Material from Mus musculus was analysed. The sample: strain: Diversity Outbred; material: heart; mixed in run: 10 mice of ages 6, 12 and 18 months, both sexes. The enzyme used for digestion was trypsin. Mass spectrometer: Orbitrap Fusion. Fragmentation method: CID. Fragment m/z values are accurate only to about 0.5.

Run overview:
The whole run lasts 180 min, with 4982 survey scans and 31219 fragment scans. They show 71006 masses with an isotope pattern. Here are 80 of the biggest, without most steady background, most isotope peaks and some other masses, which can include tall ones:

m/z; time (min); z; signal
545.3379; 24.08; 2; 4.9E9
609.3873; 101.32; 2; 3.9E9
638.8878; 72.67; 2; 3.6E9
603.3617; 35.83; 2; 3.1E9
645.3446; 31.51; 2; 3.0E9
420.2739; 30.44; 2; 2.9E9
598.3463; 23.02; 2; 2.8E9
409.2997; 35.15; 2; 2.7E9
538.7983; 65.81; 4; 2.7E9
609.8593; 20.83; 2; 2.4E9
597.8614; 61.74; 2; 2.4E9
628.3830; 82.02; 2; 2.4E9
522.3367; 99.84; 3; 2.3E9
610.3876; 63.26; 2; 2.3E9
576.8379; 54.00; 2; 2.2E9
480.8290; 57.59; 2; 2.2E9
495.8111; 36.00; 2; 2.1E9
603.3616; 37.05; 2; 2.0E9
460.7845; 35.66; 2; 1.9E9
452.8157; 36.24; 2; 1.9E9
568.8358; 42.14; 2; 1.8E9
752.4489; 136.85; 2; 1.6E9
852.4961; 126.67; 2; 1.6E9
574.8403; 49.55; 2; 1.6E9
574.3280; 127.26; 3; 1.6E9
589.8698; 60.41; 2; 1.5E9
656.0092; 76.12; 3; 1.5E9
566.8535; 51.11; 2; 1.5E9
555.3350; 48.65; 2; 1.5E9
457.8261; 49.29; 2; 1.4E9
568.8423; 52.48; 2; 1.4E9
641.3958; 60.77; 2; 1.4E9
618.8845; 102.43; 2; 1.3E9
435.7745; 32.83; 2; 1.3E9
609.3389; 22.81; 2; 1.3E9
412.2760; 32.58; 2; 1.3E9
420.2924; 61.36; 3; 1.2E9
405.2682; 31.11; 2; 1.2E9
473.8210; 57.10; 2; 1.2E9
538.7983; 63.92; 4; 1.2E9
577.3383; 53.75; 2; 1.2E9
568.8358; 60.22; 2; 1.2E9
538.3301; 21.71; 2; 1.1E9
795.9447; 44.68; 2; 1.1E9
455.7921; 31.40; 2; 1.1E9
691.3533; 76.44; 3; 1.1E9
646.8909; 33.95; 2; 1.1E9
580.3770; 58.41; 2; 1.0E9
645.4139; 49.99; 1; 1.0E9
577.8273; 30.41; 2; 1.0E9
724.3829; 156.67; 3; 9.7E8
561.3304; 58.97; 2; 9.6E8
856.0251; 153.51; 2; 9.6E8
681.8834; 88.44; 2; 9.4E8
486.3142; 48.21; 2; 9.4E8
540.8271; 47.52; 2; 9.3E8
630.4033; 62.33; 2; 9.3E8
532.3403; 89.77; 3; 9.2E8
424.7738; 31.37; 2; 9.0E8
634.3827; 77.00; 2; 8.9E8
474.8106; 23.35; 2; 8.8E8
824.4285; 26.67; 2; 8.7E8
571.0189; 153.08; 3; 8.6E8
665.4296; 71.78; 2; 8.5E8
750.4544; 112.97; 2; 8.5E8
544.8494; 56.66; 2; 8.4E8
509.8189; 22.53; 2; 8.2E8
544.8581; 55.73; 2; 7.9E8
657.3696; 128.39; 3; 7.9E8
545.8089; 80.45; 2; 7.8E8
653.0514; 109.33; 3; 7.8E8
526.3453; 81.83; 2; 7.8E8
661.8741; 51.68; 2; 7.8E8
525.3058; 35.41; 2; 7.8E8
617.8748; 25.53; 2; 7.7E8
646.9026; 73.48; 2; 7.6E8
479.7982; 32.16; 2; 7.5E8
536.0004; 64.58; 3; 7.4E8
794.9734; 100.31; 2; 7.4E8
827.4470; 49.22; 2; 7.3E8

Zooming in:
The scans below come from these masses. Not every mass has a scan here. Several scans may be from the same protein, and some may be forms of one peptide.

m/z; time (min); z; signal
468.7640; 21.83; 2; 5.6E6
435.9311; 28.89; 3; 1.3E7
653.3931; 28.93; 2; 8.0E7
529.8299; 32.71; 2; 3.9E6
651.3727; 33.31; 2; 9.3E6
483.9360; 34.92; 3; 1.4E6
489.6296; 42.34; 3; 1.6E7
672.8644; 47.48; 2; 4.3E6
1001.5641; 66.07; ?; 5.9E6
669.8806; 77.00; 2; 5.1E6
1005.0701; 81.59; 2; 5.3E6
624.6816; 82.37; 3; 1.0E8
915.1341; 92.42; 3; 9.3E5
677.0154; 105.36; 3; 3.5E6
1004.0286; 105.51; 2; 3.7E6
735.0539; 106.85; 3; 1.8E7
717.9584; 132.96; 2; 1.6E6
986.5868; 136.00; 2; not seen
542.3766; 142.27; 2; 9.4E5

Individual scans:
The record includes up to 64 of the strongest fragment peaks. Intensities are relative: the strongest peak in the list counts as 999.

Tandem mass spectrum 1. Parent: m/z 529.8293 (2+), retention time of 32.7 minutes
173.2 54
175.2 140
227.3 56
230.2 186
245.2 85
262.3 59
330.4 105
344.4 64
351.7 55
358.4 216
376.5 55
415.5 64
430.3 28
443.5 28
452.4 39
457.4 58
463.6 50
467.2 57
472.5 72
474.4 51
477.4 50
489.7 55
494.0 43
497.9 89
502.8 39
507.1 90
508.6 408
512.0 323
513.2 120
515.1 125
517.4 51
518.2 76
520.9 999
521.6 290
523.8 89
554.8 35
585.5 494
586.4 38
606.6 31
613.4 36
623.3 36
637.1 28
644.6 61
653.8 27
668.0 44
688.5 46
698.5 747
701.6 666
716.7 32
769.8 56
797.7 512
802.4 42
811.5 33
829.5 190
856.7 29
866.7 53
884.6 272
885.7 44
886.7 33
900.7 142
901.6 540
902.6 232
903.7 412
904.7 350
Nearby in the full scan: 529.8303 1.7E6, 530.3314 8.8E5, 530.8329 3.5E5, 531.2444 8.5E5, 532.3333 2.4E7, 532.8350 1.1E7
Sequence: [TMT6plex]-QGGILVSR [99%]
Fragment assignments:
173.2 54 none
175.2 140 y1
227.3 56 none
230.2 186 none
245.2 85 y2-NH3
262.3 59 y2
330.4 105 a1
344.4 64 y3-NH3
351.7 55 none
358.4 216 b1
376.5 55 none
415.5 64 b2
430.3 28 none
443.5 28 none
452.4 39 none
457.4 58 y4-NH3
463.6 50 none
467.2 57 none
472.5 72 b3
474.4 51 y4
477.4 50 none
489.7 55 none
494.0 43 none
497.9 89 none
502.8 39 none
507.1 90 none
508.6 408 none
512.0 323 none
513.2 120 none
515.1 125 none
517.4 51 none
518.2 76 none
520.9 999 parent-H2O^2
521.6 290 none
523.8 89 none
554.8 35 none
585.5 494 b4
586.4 38 b4 13C
606.6 31 none
613.4 36 none
623.3 36 none
637.1 28 none
644.6 61 y6
653.8 27 none
668.0 44 none
688.5 46 none
698.5 747 b5
701.6 666 y7
716.7 32 none
769.8 56 none
797.7 512 b6
802.4 42 none
811.5 33 none
829.5 190 none
856.7 29 a7
866.7 53 b7-H2O
884.6 272 b7
885.7 44 b7 13C
886.7 33 none
900.7 142 none
901.6 540 none
902.6 232 none
903.7 412 none
904.7 350 none

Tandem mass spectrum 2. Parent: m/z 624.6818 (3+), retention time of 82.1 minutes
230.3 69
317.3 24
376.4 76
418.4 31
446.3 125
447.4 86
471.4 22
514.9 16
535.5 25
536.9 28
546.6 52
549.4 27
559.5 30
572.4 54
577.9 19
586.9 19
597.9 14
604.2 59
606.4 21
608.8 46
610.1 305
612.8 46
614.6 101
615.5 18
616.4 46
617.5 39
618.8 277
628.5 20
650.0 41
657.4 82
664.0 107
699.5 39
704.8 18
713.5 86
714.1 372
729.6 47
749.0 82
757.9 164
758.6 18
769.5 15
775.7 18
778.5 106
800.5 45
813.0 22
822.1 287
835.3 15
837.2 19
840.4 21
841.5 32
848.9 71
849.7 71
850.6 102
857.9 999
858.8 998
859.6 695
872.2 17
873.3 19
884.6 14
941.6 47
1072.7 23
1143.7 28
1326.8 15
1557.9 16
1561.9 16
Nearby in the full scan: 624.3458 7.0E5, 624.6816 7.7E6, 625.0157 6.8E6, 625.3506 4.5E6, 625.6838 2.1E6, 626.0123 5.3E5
Sequence: unassigned

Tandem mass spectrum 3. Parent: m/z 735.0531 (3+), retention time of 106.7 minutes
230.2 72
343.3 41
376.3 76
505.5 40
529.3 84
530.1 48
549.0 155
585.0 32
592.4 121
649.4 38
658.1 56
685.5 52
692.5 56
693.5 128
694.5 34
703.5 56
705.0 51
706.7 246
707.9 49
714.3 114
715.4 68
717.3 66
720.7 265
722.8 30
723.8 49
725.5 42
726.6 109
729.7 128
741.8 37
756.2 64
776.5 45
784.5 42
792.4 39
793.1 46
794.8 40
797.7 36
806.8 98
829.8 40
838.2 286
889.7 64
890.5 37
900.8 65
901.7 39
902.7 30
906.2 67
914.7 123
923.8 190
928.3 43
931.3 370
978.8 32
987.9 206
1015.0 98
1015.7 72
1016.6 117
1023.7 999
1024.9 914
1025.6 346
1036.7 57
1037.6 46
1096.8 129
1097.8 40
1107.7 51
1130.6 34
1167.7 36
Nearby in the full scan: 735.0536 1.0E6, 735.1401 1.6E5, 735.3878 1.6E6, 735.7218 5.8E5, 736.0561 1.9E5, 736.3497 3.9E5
Sequence: no reliable match

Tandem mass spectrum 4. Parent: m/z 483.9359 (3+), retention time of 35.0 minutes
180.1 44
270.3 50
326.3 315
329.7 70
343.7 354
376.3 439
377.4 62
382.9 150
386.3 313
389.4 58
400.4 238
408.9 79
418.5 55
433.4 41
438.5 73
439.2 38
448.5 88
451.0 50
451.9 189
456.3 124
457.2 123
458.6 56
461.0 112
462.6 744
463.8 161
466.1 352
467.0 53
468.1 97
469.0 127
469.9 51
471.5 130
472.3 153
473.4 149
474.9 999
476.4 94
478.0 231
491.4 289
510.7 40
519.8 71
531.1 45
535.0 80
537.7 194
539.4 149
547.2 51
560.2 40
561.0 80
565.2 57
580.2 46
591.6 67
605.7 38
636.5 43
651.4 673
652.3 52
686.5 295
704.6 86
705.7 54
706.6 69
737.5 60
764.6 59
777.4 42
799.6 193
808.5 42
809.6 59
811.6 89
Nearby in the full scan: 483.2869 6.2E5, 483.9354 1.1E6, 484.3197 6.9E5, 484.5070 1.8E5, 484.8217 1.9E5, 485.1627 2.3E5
Sequence: [TMT6plex]-HTAFIC[Carbamidomethyl]DK[TMT6plex] [99%]
Fragment assignments:
180.1 44 none
270.3 50 b3^2
326.3 315 y3^2
329.7 70 none
343.7 354 b4^2
376.3 439 y1
377.4 62 y1 13C
382.9 150 y4^2
386.3 313 none
389.4 58 none
400.4 238 b5^2
408.9 79 none
418.5 55 none
433.4 41 none
438.5 73 none
439.2 38 none
448.5 88 none
451.0 50 none
451.9 189 none
456.3 124 y5^2
457.2 123 none
458.6 56 none
461.0 112 none
462.6 744 none
463.8 161 none
466.1 352 none
467.0 53 none
468.1 97 none
469.0 127 none
469.9 51 none
471.5 130 b6-H2O^2
472.3 153 none
473.4 149 none
474.9 999 none
476.4 94 none
478.0 231 none
491.4 289 y2
510.7 40 none
519.8 71 none
531.1 45 none
535.0 80 none
537.7 194 b7^2
539.4 149 b3
547.2 51 none
560.2 40 none
561.0 80 none
565.2 57 none
580.2 46 none
591.6 67 none
605.7 38 none
636.5 43 none
651.4 673 y3
652.3 52 y3 13C
686.5 295 b4
704.6 86 none
705.7 54 none
706.6 69 none
737.5 60 none
764.6 59 y4
777.4 42 none
799.6 193 b5
808.5 42 none
809.6 59 none
811.6 89 none

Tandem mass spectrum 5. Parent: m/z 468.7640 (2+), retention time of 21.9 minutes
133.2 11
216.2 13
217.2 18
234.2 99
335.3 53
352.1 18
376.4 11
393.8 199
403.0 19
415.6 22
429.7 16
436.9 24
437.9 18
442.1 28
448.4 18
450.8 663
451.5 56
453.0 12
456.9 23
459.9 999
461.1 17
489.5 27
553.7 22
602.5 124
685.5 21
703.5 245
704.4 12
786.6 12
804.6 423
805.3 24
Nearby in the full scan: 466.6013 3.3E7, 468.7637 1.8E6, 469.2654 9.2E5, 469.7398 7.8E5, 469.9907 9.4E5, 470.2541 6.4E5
Sequence: [TMT6plex]-TGTLTTN [95%]
Fragment assignments:
133.2 11 y1
216.2 13 none
217.2 18 none
234.2 99 y2
335.3 53 y3
352.1 18 none
376.4 11 none
393.8 199 none
403.0 19 none
415.6 22 none
429.7 16 none
436.9 24 none
437.9 18 none
442.1 28 none
448.4 18 none
450.8 663 none
451.5 56 none
453.0 12 none
456.9 23 none
459.9 999 parent-H2O^2
461.1 17 none
489.5 27 b3
553.7 22 none
602.5 124 b4
685.5 21 b5-H2O
703.5 245 b5
704.4 12 b5 13C
786.6 12 b6-H2O
804.6 423 b6
805.3 24 none

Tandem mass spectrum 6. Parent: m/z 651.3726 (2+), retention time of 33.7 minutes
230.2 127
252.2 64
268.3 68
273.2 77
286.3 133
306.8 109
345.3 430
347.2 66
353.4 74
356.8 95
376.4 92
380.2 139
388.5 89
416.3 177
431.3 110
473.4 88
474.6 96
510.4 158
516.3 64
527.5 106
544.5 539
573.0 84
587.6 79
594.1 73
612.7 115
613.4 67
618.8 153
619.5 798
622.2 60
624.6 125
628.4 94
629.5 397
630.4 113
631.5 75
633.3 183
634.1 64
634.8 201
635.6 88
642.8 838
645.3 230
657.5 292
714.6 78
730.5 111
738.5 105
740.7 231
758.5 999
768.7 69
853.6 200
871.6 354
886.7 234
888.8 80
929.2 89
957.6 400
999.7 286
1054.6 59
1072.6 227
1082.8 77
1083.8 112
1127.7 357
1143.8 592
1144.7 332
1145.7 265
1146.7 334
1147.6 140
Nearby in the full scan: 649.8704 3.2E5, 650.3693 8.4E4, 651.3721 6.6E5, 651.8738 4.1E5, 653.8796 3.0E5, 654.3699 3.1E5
Sequence: [TMT6plex]-DAQLTLQQR [99%]
Fragment assignments:
230.2 127 none
252.2 64 none
268.3 68 none
273.2 77 none
286.3 133 none
306.8 109 none
345.3 430 b1
347.2 66 none
353.4 74 none
356.8 95 none
376.4 92 none
380.2 139 none
388.5 89 none
416.3 177 b2
431.3 110 y3
473.4 88 none
474.6 96 none
510.4 158 none
516.3 64 a3
527.5 106 b3-NH3 or y4-NH3
544.5 539 y4 or b3
573.0 84 none
587.6 79 none
594.1 73 none
612.7 115 none
613.4 67 none
618.8 153 none
619.5 798 none
622.2 60 none
624.6 125 none
628.4 94 y5-NH3
629.5 397 none
630.4 113 none
631.5 75 none
633.3 183 none
634.1 64 none
634.8 201 none
635.6 88 none
642.8 838 parent-H2O^2
645.3 230 none
657.5 292 b4
714.6 78 none
730.5 111 a5
738.5 105 none
740.7 231 none
758.5 999 y6
768.7 69 none
853.6 200 b6-H2O
871.6 354 b6
886.7 234 y7
888.8 80 none
929.2 89 none
957.6 400 y8
999.7 286 b7
1054.6 59 none
1072.6 227 none
1082.8 77 none
1083.8 112 none
1127.7 357 b8
1143.8 592 none
1144.7 332 none
1145.7 265 none
1146.7 334 none
1147.6 140 none

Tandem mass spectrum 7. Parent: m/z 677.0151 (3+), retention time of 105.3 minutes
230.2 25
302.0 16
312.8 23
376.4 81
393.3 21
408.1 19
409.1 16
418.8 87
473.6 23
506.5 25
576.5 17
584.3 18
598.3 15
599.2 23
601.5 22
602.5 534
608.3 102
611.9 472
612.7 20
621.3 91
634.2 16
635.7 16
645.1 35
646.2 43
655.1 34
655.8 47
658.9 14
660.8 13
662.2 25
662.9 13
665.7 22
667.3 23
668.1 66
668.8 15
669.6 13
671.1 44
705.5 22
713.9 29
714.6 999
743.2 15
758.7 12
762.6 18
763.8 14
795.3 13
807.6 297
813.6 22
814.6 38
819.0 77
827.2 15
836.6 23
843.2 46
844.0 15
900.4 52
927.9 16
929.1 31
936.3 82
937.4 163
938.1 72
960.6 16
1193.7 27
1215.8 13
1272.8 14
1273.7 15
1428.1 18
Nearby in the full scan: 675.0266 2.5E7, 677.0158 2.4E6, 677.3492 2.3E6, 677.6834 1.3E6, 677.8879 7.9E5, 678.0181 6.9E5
Sequence: [TMT6plex]-YLWDASVEPDPEK[TMT6plex] with a sodium ion in place of a proton (+21.982 Da); the site is not settled [90%]
Fragment assignments:
230.2 25 none
302.0 16 none
312.8 23 none
376.4 81 y1
393.3 21 b1
408.1 19 none
409.1 16 none
418.8 87 y5^2
473.6 23 none
506.5 25 b2
576.5 17 none
584.3 18 none
598.3 15 none
599.2 23 none
601.5 22 none
602.5 534 y3
608.3 102 none
611.9 472 y9^2
612.7 20 none
621.3 91 none
634.2 16 none
635.7 16 none
645.1 35 none
646.2 43 b9^2
655.1 34 none
655.8 47 none
658.9 14 none
660.8 13 none
662.2 25 none
662.9 13 none
665.7 22 none
667.3 23 none
668.1 66 none
668.8 15 none
669.6 13 none
671.1 44 none
705.5 22 b10-H2O^2
713.9 29 none
714.6 999 b10^2
743.2 15 none
758.7 12 none
762.6 18 none
763.8 14 none
795.3 13 none
807.6 297 b4
813.6 22 none
814.6 38 none
819.0 77 none
827.2 15 none
836.6 23 y5
843.2 46 none
844.0 15 none
900.4 52 none
927.9 16 none
929.1 31 none
936.3 82 none
937.4 163 none
938.1 72 none
960.6 16 none
1193.7 27 b8
1215.8 13 none
1272.8 14 none
1273.7 15 none
1428.1 18 none

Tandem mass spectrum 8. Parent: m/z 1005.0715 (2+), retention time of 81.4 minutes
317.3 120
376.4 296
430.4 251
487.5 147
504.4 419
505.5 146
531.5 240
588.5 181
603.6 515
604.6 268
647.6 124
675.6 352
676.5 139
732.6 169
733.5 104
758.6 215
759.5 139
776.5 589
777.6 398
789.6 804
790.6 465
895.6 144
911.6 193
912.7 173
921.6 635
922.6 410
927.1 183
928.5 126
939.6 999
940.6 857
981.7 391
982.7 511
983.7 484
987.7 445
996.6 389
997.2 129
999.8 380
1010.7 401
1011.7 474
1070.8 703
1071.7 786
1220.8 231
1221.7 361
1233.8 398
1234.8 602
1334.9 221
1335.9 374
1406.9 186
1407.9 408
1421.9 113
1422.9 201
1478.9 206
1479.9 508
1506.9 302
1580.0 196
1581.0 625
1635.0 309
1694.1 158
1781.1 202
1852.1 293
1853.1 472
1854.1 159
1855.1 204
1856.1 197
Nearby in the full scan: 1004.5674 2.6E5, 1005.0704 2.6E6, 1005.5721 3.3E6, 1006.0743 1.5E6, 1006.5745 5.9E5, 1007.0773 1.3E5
Sequence: [TMT6plex]-SITGSTYAPIGEVQK[TMT6plex] [99%]
Fragment assignments:
317.3 120 b1
376.4 296 y1
430.4 251 b2
487.5 147 y2-NH3
504.4 419 y2
505.5 146 y2 13C
531.5 240 b3
588.5 181 b4
603.6 515 y3
604.6 268 y3 13C
647.6 124 a5
675.6 352 b5
676.5 139 b5 13C
732.6 169 y4
733.5 104 y4 13C
758.6 215 b6-H2O
759.5 139 none
776.5 589 b6
777.6 398 none
789.6 804 y5
790.6 465 y5 13C
895.6 144 none
911.6 193 a7
912.7 173 none
921.6 635 b7-H2O
922.6 410 b7-H2O 13C
927.1 183 none
928.5 126 none
939.6 999 b7
940.6 857 none
981.7 391 none
982.7 511 none
983.7 484 none
987.7 445 none
996.6 389 none
997.2 129 none
999.8 380 y7
1010.7 401 b8
1011.7 474 none
1070.8 703 y8
1071.7 786 none
1220.8 231 b10
1221.7 361 none
1233.8 398 y9
1234.8 602 none
1334.9 221 y10
1335.9 374 none
1406.9 186 b12
1407.9 408 none
1421.9 113 y11
1422.9 201 none
1478.9 206 y12
1479.9 508 none
1506.9 302 none
1580.0 196 y13
1581.0 625 none
1635.0 309 none
1694.1 158 none
1781.1 202 none
1852.1 293 none
1853.1 472 none
1854.1 159 none
1855.1 204 none
1856.1 197 none

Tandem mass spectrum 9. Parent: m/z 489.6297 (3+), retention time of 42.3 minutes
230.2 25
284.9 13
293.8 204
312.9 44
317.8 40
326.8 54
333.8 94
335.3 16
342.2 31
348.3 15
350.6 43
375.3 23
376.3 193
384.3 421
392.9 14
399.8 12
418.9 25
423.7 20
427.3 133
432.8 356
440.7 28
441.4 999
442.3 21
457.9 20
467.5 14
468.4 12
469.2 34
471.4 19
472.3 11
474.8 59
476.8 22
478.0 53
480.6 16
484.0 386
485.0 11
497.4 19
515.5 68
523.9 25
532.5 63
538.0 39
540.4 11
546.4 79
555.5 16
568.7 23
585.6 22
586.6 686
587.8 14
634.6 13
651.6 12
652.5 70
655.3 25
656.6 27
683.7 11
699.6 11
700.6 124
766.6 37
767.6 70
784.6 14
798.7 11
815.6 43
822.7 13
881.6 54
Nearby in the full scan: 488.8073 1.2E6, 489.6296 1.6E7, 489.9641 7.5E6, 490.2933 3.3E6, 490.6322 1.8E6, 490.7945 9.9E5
Sequence: [TMT6plex]-LATHDNPLK[TMT6plex] [99%]
Fragment assignments:
230.2 25 none
284.9 13 none
293.8 204 y3^2
312.9 44 none
317.8 40 none
326.8 54 b4^2
333.8 94 none
335.3 16 none
342.2 31 none
348.3 15 none
350.6 43 none
375.3 23 none
376.3 193 y1
384.3 421 b5^2
392.9 14 none
399.8 12 none
418.9 25 none
423.7 20 none
427.3 133 none
432.8 356 none
440.7 28 none
441.4 999 b6^2
442.3 21 none
457.9 20 none
467.5 14 none
468.4 12 none
469.2 34 none
471.4 19 none
472.3 11 none
474.8 59 none
476.8 22 y6^2
478.0 53 none
480.6 16 none
484.0 386 parent-H2O^3
485.0 11 none
497.4 19 none
515.5 68 b3
523.9 25 none
532.5 63 none
538.0 39 none
540.4 11 none
546.4 79 b8^2
555.5 16 none
568.7 23 none
585.6 22 none
586.6 686 y3
587.8 14 none
634.6 13 none
651.6 12 none
652.5 70 b4
655.3 25 none
656.6 27 none
683.7 11 none
699.6 11 none
700.6 124 y4
766.6 37 none
767.6 70 b5
784.6 14 none
798.7 11 none
815.6 43 y5
822.7 13 none
881.6 54 b6

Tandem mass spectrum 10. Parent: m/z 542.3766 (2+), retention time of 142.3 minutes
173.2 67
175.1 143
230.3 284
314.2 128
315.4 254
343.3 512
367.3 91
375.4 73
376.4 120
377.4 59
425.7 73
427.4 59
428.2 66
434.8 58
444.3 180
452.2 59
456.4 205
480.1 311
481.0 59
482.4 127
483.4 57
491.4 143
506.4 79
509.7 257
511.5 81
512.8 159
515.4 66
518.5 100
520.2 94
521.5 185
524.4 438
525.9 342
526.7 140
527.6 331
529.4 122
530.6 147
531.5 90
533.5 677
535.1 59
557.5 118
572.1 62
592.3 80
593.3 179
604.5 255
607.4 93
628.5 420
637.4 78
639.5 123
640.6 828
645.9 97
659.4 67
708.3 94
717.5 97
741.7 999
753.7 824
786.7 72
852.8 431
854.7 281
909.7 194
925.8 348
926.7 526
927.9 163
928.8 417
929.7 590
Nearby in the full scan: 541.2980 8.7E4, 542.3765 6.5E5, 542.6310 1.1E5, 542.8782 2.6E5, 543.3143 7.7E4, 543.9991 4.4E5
Sequence: [TMT6plex]-LLAIIVGR [99%]
Fragment assignments:
173.2 67 none
175.1 143 y1
230.3 284 none
314.2 128 none
315.4 254 a1
343.3 512 b1
367.3 91 none
375.4 73 none
376.4 120 none
377.4 59 none
425.7 73 none
427.4 59 y4-NH3
428.2 66 none
434.8 58 none
444.3 180 y4
452.2 59 none
456.4 205 b2
480.1 311 none
481.0 59 none
482.4 127 none
483.4 57 none
491.4 143 none
506.4 79 none
509.7 257 none
511.5 81 none
512.8 159 none
515.4 66 none
518.5 100 none
520.2 94 none
521.5 185 none
524.4 438 none
525.9 342 none
526.7 140 none
527.6 331 b3
529.4 122 none
530.6 147 none
531.5 90 none
533.5 677 parent-H2O^2
535.1 59 none
557.5 118 y5
572.1 62 none
592.3 80 none
593.3 179 none
604.5 255 none
607.4 93 none
628.5 420 y6
637.4 78 none
639.5 123 none
640.6 828 b4
645.9 97 none
659.4 67 none
708.3 94 none
717.5 97 none
741.7 999 y7
753.7 824 b5
786.7 72 none
852.8 431 b6
854.7 281 none
909.7 194 b7
925.8 348 none
926.7 526 none
927.9 163 none
928.8 417 none
929.7 590 none

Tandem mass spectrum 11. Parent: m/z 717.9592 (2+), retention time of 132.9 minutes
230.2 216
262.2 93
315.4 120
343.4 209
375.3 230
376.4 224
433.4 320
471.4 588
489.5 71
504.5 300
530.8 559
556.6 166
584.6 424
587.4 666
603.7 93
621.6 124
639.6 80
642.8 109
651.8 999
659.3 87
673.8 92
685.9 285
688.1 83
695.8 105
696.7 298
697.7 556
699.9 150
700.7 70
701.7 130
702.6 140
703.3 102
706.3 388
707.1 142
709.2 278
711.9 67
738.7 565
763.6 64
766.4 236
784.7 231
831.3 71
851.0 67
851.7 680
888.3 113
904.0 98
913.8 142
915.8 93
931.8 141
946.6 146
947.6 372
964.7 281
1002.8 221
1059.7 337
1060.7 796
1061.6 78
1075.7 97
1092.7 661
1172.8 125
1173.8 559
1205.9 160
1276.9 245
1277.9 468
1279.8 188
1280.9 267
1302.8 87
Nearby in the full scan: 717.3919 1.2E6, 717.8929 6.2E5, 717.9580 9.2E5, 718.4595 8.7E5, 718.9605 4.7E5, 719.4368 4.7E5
Sequence: [TMT6plex]-IQILSFAGK[TMT6plex] [99%]
Fragment assignments:
230.2 216 none
262.2 93 none
315.4 120 a1
343.4 209 b1
375.3 230 none
376.4 224 none
433.4 320 y2
471.4 588 b2
489.5 71 none
504.5 300 y3
530.8 559 none
556.6 166 a3
584.6 424 b3
587.4 666 none
603.7 93 none
621.6 124 none
639.6 80 none
642.8 109 none
651.8 999 y4
659.3 87 none
673.8 92 none
685.9 285 none
688.1 83 none
695.8 105 none
696.7 298 none
697.7 556 b4
699.9 150 none
700.7 70 none
701.7 130 none
702.6 140 none
703.3 102 none
706.3 388 none
707.1 142 none
709.2 278 parent-H2O^2
711.9 67 none
738.7 565 y5
763.6 64 none
766.4 236 none
784.7 231 b5
831.3 71 none
851.0 67 none
851.7 680 y6
888.3 113 none
904.0 98 none
913.8 142 b6-H2O
915.8 93 none
931.8 141 b6
946.6 146 none
947.6 372 none
964.7 281 y7
1002.8 221 b7
1059.7 337 b8
1060.7 796 none
1061.6 78 none
1075.7 97 y8-NH3
1092.7 661 y8
1172.8 125 none
1173.8 559 none
1205.9 160 none
1276.9 245 none
1277.9 468 none
1279.8 188 none
1280.9 267 none
1302.8 87 none

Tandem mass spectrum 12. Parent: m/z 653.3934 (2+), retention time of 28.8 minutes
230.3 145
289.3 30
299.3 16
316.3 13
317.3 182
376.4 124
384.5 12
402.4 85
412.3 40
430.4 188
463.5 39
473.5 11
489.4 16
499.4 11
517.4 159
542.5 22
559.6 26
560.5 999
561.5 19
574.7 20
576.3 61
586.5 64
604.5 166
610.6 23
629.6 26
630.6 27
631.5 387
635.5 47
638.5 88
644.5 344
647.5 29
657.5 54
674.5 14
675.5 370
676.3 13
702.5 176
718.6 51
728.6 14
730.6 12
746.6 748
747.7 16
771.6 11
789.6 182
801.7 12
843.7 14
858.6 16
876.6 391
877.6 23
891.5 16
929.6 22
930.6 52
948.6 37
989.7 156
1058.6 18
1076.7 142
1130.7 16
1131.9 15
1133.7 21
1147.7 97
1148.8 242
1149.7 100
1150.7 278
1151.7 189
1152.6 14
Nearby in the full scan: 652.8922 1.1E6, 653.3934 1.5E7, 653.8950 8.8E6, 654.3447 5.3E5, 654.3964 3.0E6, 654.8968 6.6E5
Sequence: [TMT6plex]-SISSAAPSK[TMT6plex] [99%]
Fragment assignments:
230.3 145 none
289.3 30 a1
299.3 16 none
316.3 13 none
317.3 182 b1
376.4 124 y1
384.5 12 none
402.4 85 a2
412.3 40 b2-H2O
430.4 188 b2
463.5 39 y2
473.5 11 none
489.4 16 none
499.4 11 none
517.4 159 b3
542.5 22 y3-H2O
559.6 26 none
560.5 999 y3
561.5 19 y3 13C
574.7 20 none
576.3 61 none
586.5 64 b4-H2O
604.5 166 b4
610.6 23 none
629.6 26 none
630.6 27 none
631.5 387 y4
635.5 47 none
638.5 88 none
644.5 344 parent-H2O^2
647.5 29 a5
657.5 54 b5-H2O
674.5 14 none
675.5 370 b5
676.3 13 b5 13C
702.5 176 y5
718.6 51 a6
728.6 14 b6-H2O
730.6 12 none
746.6 748 b6
747.7 16 b6 13C
771.6 11 none
789.6 182 y6
801.7 12 none
843.7 14 none
858.6 16 none
876.6 391 y7
877.6 23 y7 13C
891.5 16 none
929.6 22 none
930.6 52 b8
948.6 37 none
989.7 156 y8
1058.6 18 none
1076.7 142 none
1130.7 16 none
1131.9 15 none
1133.7 21 none
1147.7 97 none
1148.8 242 none
1149.7 100 none
1150.7 278 none
1151.7 189 none
1152.6 14 none

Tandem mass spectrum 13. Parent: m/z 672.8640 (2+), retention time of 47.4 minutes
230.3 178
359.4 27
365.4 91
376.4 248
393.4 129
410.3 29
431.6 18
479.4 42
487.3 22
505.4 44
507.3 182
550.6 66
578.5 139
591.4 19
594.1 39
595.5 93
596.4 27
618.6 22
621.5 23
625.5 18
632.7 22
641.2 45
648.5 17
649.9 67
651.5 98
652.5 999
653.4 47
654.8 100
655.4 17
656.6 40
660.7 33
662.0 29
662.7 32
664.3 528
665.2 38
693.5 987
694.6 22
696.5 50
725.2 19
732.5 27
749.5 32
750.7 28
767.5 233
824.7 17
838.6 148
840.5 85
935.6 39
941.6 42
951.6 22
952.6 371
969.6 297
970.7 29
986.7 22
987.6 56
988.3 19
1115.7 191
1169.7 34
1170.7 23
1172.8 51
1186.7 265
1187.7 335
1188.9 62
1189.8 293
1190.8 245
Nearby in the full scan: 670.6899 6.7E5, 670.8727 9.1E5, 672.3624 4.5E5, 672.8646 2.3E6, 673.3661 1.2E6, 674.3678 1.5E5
Sequence: [TMT6plex]-YNADFEK[TMT6plex] [99%]
Fragment assignments:
230.3 178 none
359.4 27 y1-NH3
365.4 91 a1
376.4 248 y1
393.4 129 b1
410.3 29 none
431.6 18 none
479.4 42 a2
487.3 22 none
505.4 44 y2
507.3 182 b2
550.6 66 a3
578.5 139 b3
591.4 19 none
594.1 39 none
595.5 93 none
596.4 27 none
618.6 22 none
621.5 23 none
625.5 18 none
632.7 22 none
641.2 45 none
648.5 17 none
649.9 67 none
651.5 98 none
652.5 999 y3
653.4 47 y3 13C
654.8 100 none
655.4 17 none
656.6 40 none
660.7 33 none
662.0 29 none
662.7 32 none
664.3 528 parent-H2O^2
665.2 38 none
693.5 987 b4
694.6 22 b4 13C
696.5 50 none
725.2 19 none
732.5 27 none
749.5 32 y4-H2O
750.7 28 none
767.5 233 y4
824.7 17 none
838.6 148 y5
840.5 85 b5
935.6 39 y6-NH3
941.6 42 a6
951.6 22 b6-H2O
952.6 371 y6
969.6 297 b6
970.7 29 b6 13C
986.7 22 none
987.6 56 none
988.3 19 none
1115.7 191 none
1169.7 34 none
1170.7 23 none
1172.8 51 none
1186.7 265 none
1187.7 335 none
1188.9 62 none
1189.8 293 none
1190.8 245 none

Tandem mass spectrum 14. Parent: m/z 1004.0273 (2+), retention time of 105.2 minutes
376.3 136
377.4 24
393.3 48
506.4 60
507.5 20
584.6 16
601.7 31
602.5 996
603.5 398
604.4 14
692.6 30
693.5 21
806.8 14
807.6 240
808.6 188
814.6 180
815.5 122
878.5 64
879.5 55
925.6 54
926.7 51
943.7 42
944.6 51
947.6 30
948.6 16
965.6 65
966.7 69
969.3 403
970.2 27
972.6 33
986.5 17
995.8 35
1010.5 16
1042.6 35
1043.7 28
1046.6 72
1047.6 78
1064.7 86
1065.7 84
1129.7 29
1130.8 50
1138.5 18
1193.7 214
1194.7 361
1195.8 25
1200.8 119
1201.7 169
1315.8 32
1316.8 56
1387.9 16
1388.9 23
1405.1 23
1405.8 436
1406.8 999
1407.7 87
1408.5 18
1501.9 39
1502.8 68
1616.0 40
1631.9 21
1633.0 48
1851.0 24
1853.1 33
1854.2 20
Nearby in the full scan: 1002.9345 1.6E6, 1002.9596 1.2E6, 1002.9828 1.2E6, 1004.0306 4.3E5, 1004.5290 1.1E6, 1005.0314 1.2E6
Against scan 7, the neutral mass is about 21.98 Da lighter. Recurring here: scan 7's b1, b2, b4, b8, y1 and y3. Shifted by that mass: scan 7's y5 to 814.6.
Sequence: [TMT6plex]-YLWDASVEPDPEK[TMT6plex] [99%]
Fragment assignments:
376.3 136 y1
377.4 24 y1 13C
393.3 48 b1
506.4 60 b2
507.5 20 b2 13C
584.6 16 none
601.7 31 none
602.5 996 y3
603.5 398 y3 13C
604.4 14 none
692.6 30 b3
693.5 21 none
806.8 14 none
807.6 240 b4
808.6 188 none
814.6 180 y5
815.5 122 y5 13C
878.5 64 b5
879.5 55 none
925.6 54 y6-H2O
926.7 51 none
943.7 42 y6
944.6 51 none
947.6 30 b6-H2O
948.6 16 none
965.6 65 b6
966.7 69 none
969.3 403 none
970.2 27 none
972.6 33 none
986.5 17 none
995.8 35 none
1010.5 16 none
1042.6 35 y7
1043.7 28 y7 13C
1046.6 72 b7-H2O
1047.6 78 b7-NH3
1064.7 86 b7
1065.7 84 none
1129.7 29 y8
1130.8 50 none
1138.5 18 none
1193.7 214 b8
1194.7 361 none
1195.8 25 none
1200.8 119 y9
1201.7 169 none
1315.8 32 y10
1316.8 56 none
1387.9 16 b10-H2O
1388.9 23 none
1405.1 23 none
1405.8 436 b10
1406.8 999 none
1407.7 87 none
1408.5 18 none
1501.9 39 y11
1502.8 68 b11
1616.0 40 none
1631.9 21 b12
1633.0 48 none
1851.0 24 none
1853.1 33 none
1854.2 20 none

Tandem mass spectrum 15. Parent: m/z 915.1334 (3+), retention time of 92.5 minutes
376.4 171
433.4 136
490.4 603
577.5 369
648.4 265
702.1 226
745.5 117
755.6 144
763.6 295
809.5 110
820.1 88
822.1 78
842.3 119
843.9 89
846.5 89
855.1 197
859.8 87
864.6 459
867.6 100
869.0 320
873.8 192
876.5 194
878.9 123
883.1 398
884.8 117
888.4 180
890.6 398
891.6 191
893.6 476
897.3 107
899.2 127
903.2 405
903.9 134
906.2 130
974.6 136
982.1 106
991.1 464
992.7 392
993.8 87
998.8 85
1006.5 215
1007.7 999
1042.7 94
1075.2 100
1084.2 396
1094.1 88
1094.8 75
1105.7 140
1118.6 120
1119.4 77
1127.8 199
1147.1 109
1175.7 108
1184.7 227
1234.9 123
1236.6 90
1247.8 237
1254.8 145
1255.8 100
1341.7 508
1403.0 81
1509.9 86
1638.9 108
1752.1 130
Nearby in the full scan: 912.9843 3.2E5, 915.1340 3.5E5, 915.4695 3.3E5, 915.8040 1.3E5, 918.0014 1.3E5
Sequence: [TMT6plex]-EFTTTVVSC[Carbamidomethyl]SPAELQTDASGGK[TMT6plex] [99%]
Fragment assignments:
376.4 171 y1
433.4 136 y2
490.4 603 y3
577.5 369 y4
648.4 265 y5
702.1 226 y12^2
745.5 117 y13^2 or y6-H2O
755.6 144 b12^2
763.6 295 y6
809.5 110 b5
820.1 88 b13^2
822.1 78 none
842.3 119 none
843.9 89 none
846.5 89 y7-H2O
855.1 197 none
859.8 87 none
864.6 459 y7
867.6 100 b14-H2O^2
869.0 320 y15^2
873.8 192 none
876.5 194 b14^2
878.9 123 none
883.1 398 none
884.8 117 none
888.4 180 none
890.6 398 b6-H2O
891.6 191 b6-H2O 13C
893.6 476 none
897.3 107 none
899.2 127 none
903.2 405 none
903.9 134 none
906.2 130 none
974.6 136 y8-H2O
982.1 106 b16-H2O^2
991.1 464 b16^2
992.7 392 y8
993.8 87 y8 13C
998.8 85 none
1006.5 215 none
1007.7 999 b7
1042.7 94 none
1075.2 100 b18-H2O^2
1084.2 396 b18^2
1094.1 88 none
1094.8 75 b8
1105.7 140 y9
1118.6 120 none
1119.4 77 none
1127.8 199 b19^2
1147.1 109 none
1175.7 108 b21-H2O^2
1184.7 227 none
1234.9 123 y10
1236.6 90 none
1247.8 237 none
1254.8 145 b9
1255.8 100 b9 13C
1341.7 508 b10
1403.0 81 y12
1509.9 86 b12
1638.9 108 b13
1752.1 130 b14

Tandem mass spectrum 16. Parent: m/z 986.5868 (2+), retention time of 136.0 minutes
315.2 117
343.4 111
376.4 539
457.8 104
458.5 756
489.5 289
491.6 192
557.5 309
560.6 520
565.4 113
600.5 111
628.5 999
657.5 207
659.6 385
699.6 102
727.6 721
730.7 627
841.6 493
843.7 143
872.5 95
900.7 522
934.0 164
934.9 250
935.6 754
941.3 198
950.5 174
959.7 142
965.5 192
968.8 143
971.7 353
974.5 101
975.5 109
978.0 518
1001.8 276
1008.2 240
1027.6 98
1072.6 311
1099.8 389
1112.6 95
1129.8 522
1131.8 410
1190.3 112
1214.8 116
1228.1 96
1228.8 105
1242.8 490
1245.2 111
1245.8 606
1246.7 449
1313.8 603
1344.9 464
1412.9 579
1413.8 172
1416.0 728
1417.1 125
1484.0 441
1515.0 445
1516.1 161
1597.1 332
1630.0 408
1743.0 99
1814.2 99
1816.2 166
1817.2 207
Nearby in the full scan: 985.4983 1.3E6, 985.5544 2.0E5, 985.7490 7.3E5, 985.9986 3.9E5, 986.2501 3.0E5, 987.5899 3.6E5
Sequence: [TMT6plex]-IDVAVNC[Carbamidomethyl]AGIAVAIK[TMT6plex] [99%]
Fragment assignments:
315.2 117 none
343.4 111 b1
376.4 539 y1
457.8 104 none
458.5 756 b2
489.5 289 y2
491.6 192 none
557.5 309 b3
560.6 520 y3
565.4 113 none
600.5 111 a4
628.5 999 b4
657.5 207 none
659.6 385 y4
699.6 102 a5
727.6 721 b5
730.7 627 y5
841.6 493 b6
843.7 143 y6
872.5 95 none
900.7 522 y7
934.0 164 none
934.9 250 none
935.6 754 none
941.3 198 none
950.5 174 none
959.7 142 none
965.5 192 none
968.8 143 none
971.7 353 y8
974.5 101 none
975.5 109 none
978.0 518 parent-H2O^2
1001.8 276 none
1008.2 240 none
1027.6 98 none
1072.6 311 b8
1099.8 389 none
1112.6 95 b9-NH3
1129.8 522 b9
1131.8 410 y9
1190.3 112 none
1214.8 116 a10
1228.1 96 none
1228.8 105 y10-NH3
1242.8 490 b10
1245.2 111 none
1245.8 606 y10
1246.7 449 y10 13C
1313.8 603 b11
1344.9 464 y11
1412.9 579 b12
1413.8 172 b12 13C
1416.0 728 y12
1417.1 125 y12 13C
1484.0 441 b13
1515.0 445 y13
1516.1 161 y13 13C
1597.1 332 b14
1630.0 408 y14
1743.0 99 none
1814.2 99 none
1816.2 166 none
1817.2 207 none

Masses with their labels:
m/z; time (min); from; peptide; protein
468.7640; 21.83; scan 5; [TMT6plex]-TGTLTTN; Atp2a2 (or a close relative)
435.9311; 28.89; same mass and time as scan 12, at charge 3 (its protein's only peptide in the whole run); [TMT6plex]-SISSAAPSK[TMT6plex]; Cavin4 (rests on one peptide)
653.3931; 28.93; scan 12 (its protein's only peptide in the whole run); [TMT6plex]-SISSAAPSK[TMT6plex]; Cavin4 (rests on one peptide)
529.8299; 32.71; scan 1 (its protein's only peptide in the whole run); [TMT6plex]-QGGILVSR; Cd300lg (rests on one peptide)
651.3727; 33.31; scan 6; [TMT6plex]-DAQLTLQQR; Ndufb7
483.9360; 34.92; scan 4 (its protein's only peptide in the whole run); [TMT6plex]-HTAFIC[Carbamidomethyl]DK[TMT6plex]; Ppcs (rests on one peptide)
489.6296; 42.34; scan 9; [TMT6plex]-LATHDNPLK[TMT6plex]; Atp2a2
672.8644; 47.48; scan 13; [TMT6plex]-YNADFEK[TMT6plex]; Gstm7
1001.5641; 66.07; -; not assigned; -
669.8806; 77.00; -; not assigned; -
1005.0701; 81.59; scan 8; [TMT6plex]-SITGSTYAPIGEVQK[TMT6plex]; Atp2a2
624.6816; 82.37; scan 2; not assigned; -
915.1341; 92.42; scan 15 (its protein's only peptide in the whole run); [TMT6plex]-EFTTTVVSC[Carbamidomethyl]SPAELQTDASGGK[TMT6plex]; Aarsd1 (rests on one peptide)
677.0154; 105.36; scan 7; [TMT6plex]-YLWDASVEPDPEK[TMT6plex] and a sodium ion in place of a proton (+21.982 Da), position not fixed by the fragments; Ndufb7
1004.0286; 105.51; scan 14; [TMT6plex]-YLWDASVEPDPEK[TMT6plex]; Ndufb7
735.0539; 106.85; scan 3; not assigned; -
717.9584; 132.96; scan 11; [TMT6plex]-IQILSFAGK[TMT6plex]; Aoc3
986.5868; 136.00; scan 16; [TMT6plex]-IDVAVNC[Carbamidomethyl]AGIAVAIK[TMT6plex]; Hsd17b10
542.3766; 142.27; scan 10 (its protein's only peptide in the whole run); [TMT6plex]-LLAIIVGR; Oma1 (rests on one peptide)

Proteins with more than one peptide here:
- Scans 5, 8 and 9: 3 peptides of Sarcoplasmic/endoplasmic reticulum calcium ATPase 2 (Atp2a2, O55143). These scans cover residues 353-359, 383-397 and 563-571 of its 1044 residues. 1 of the peptides could also come from a close relative.
- Scans 6, 7 and 14: 2 peptides of NADH dehydrogenase [ubiquinone] 1 beta subcomplex subunit 7 (Ndufb7, Q9CR61). These scans cover residues 9-21 and 48-56 of its 137 residues.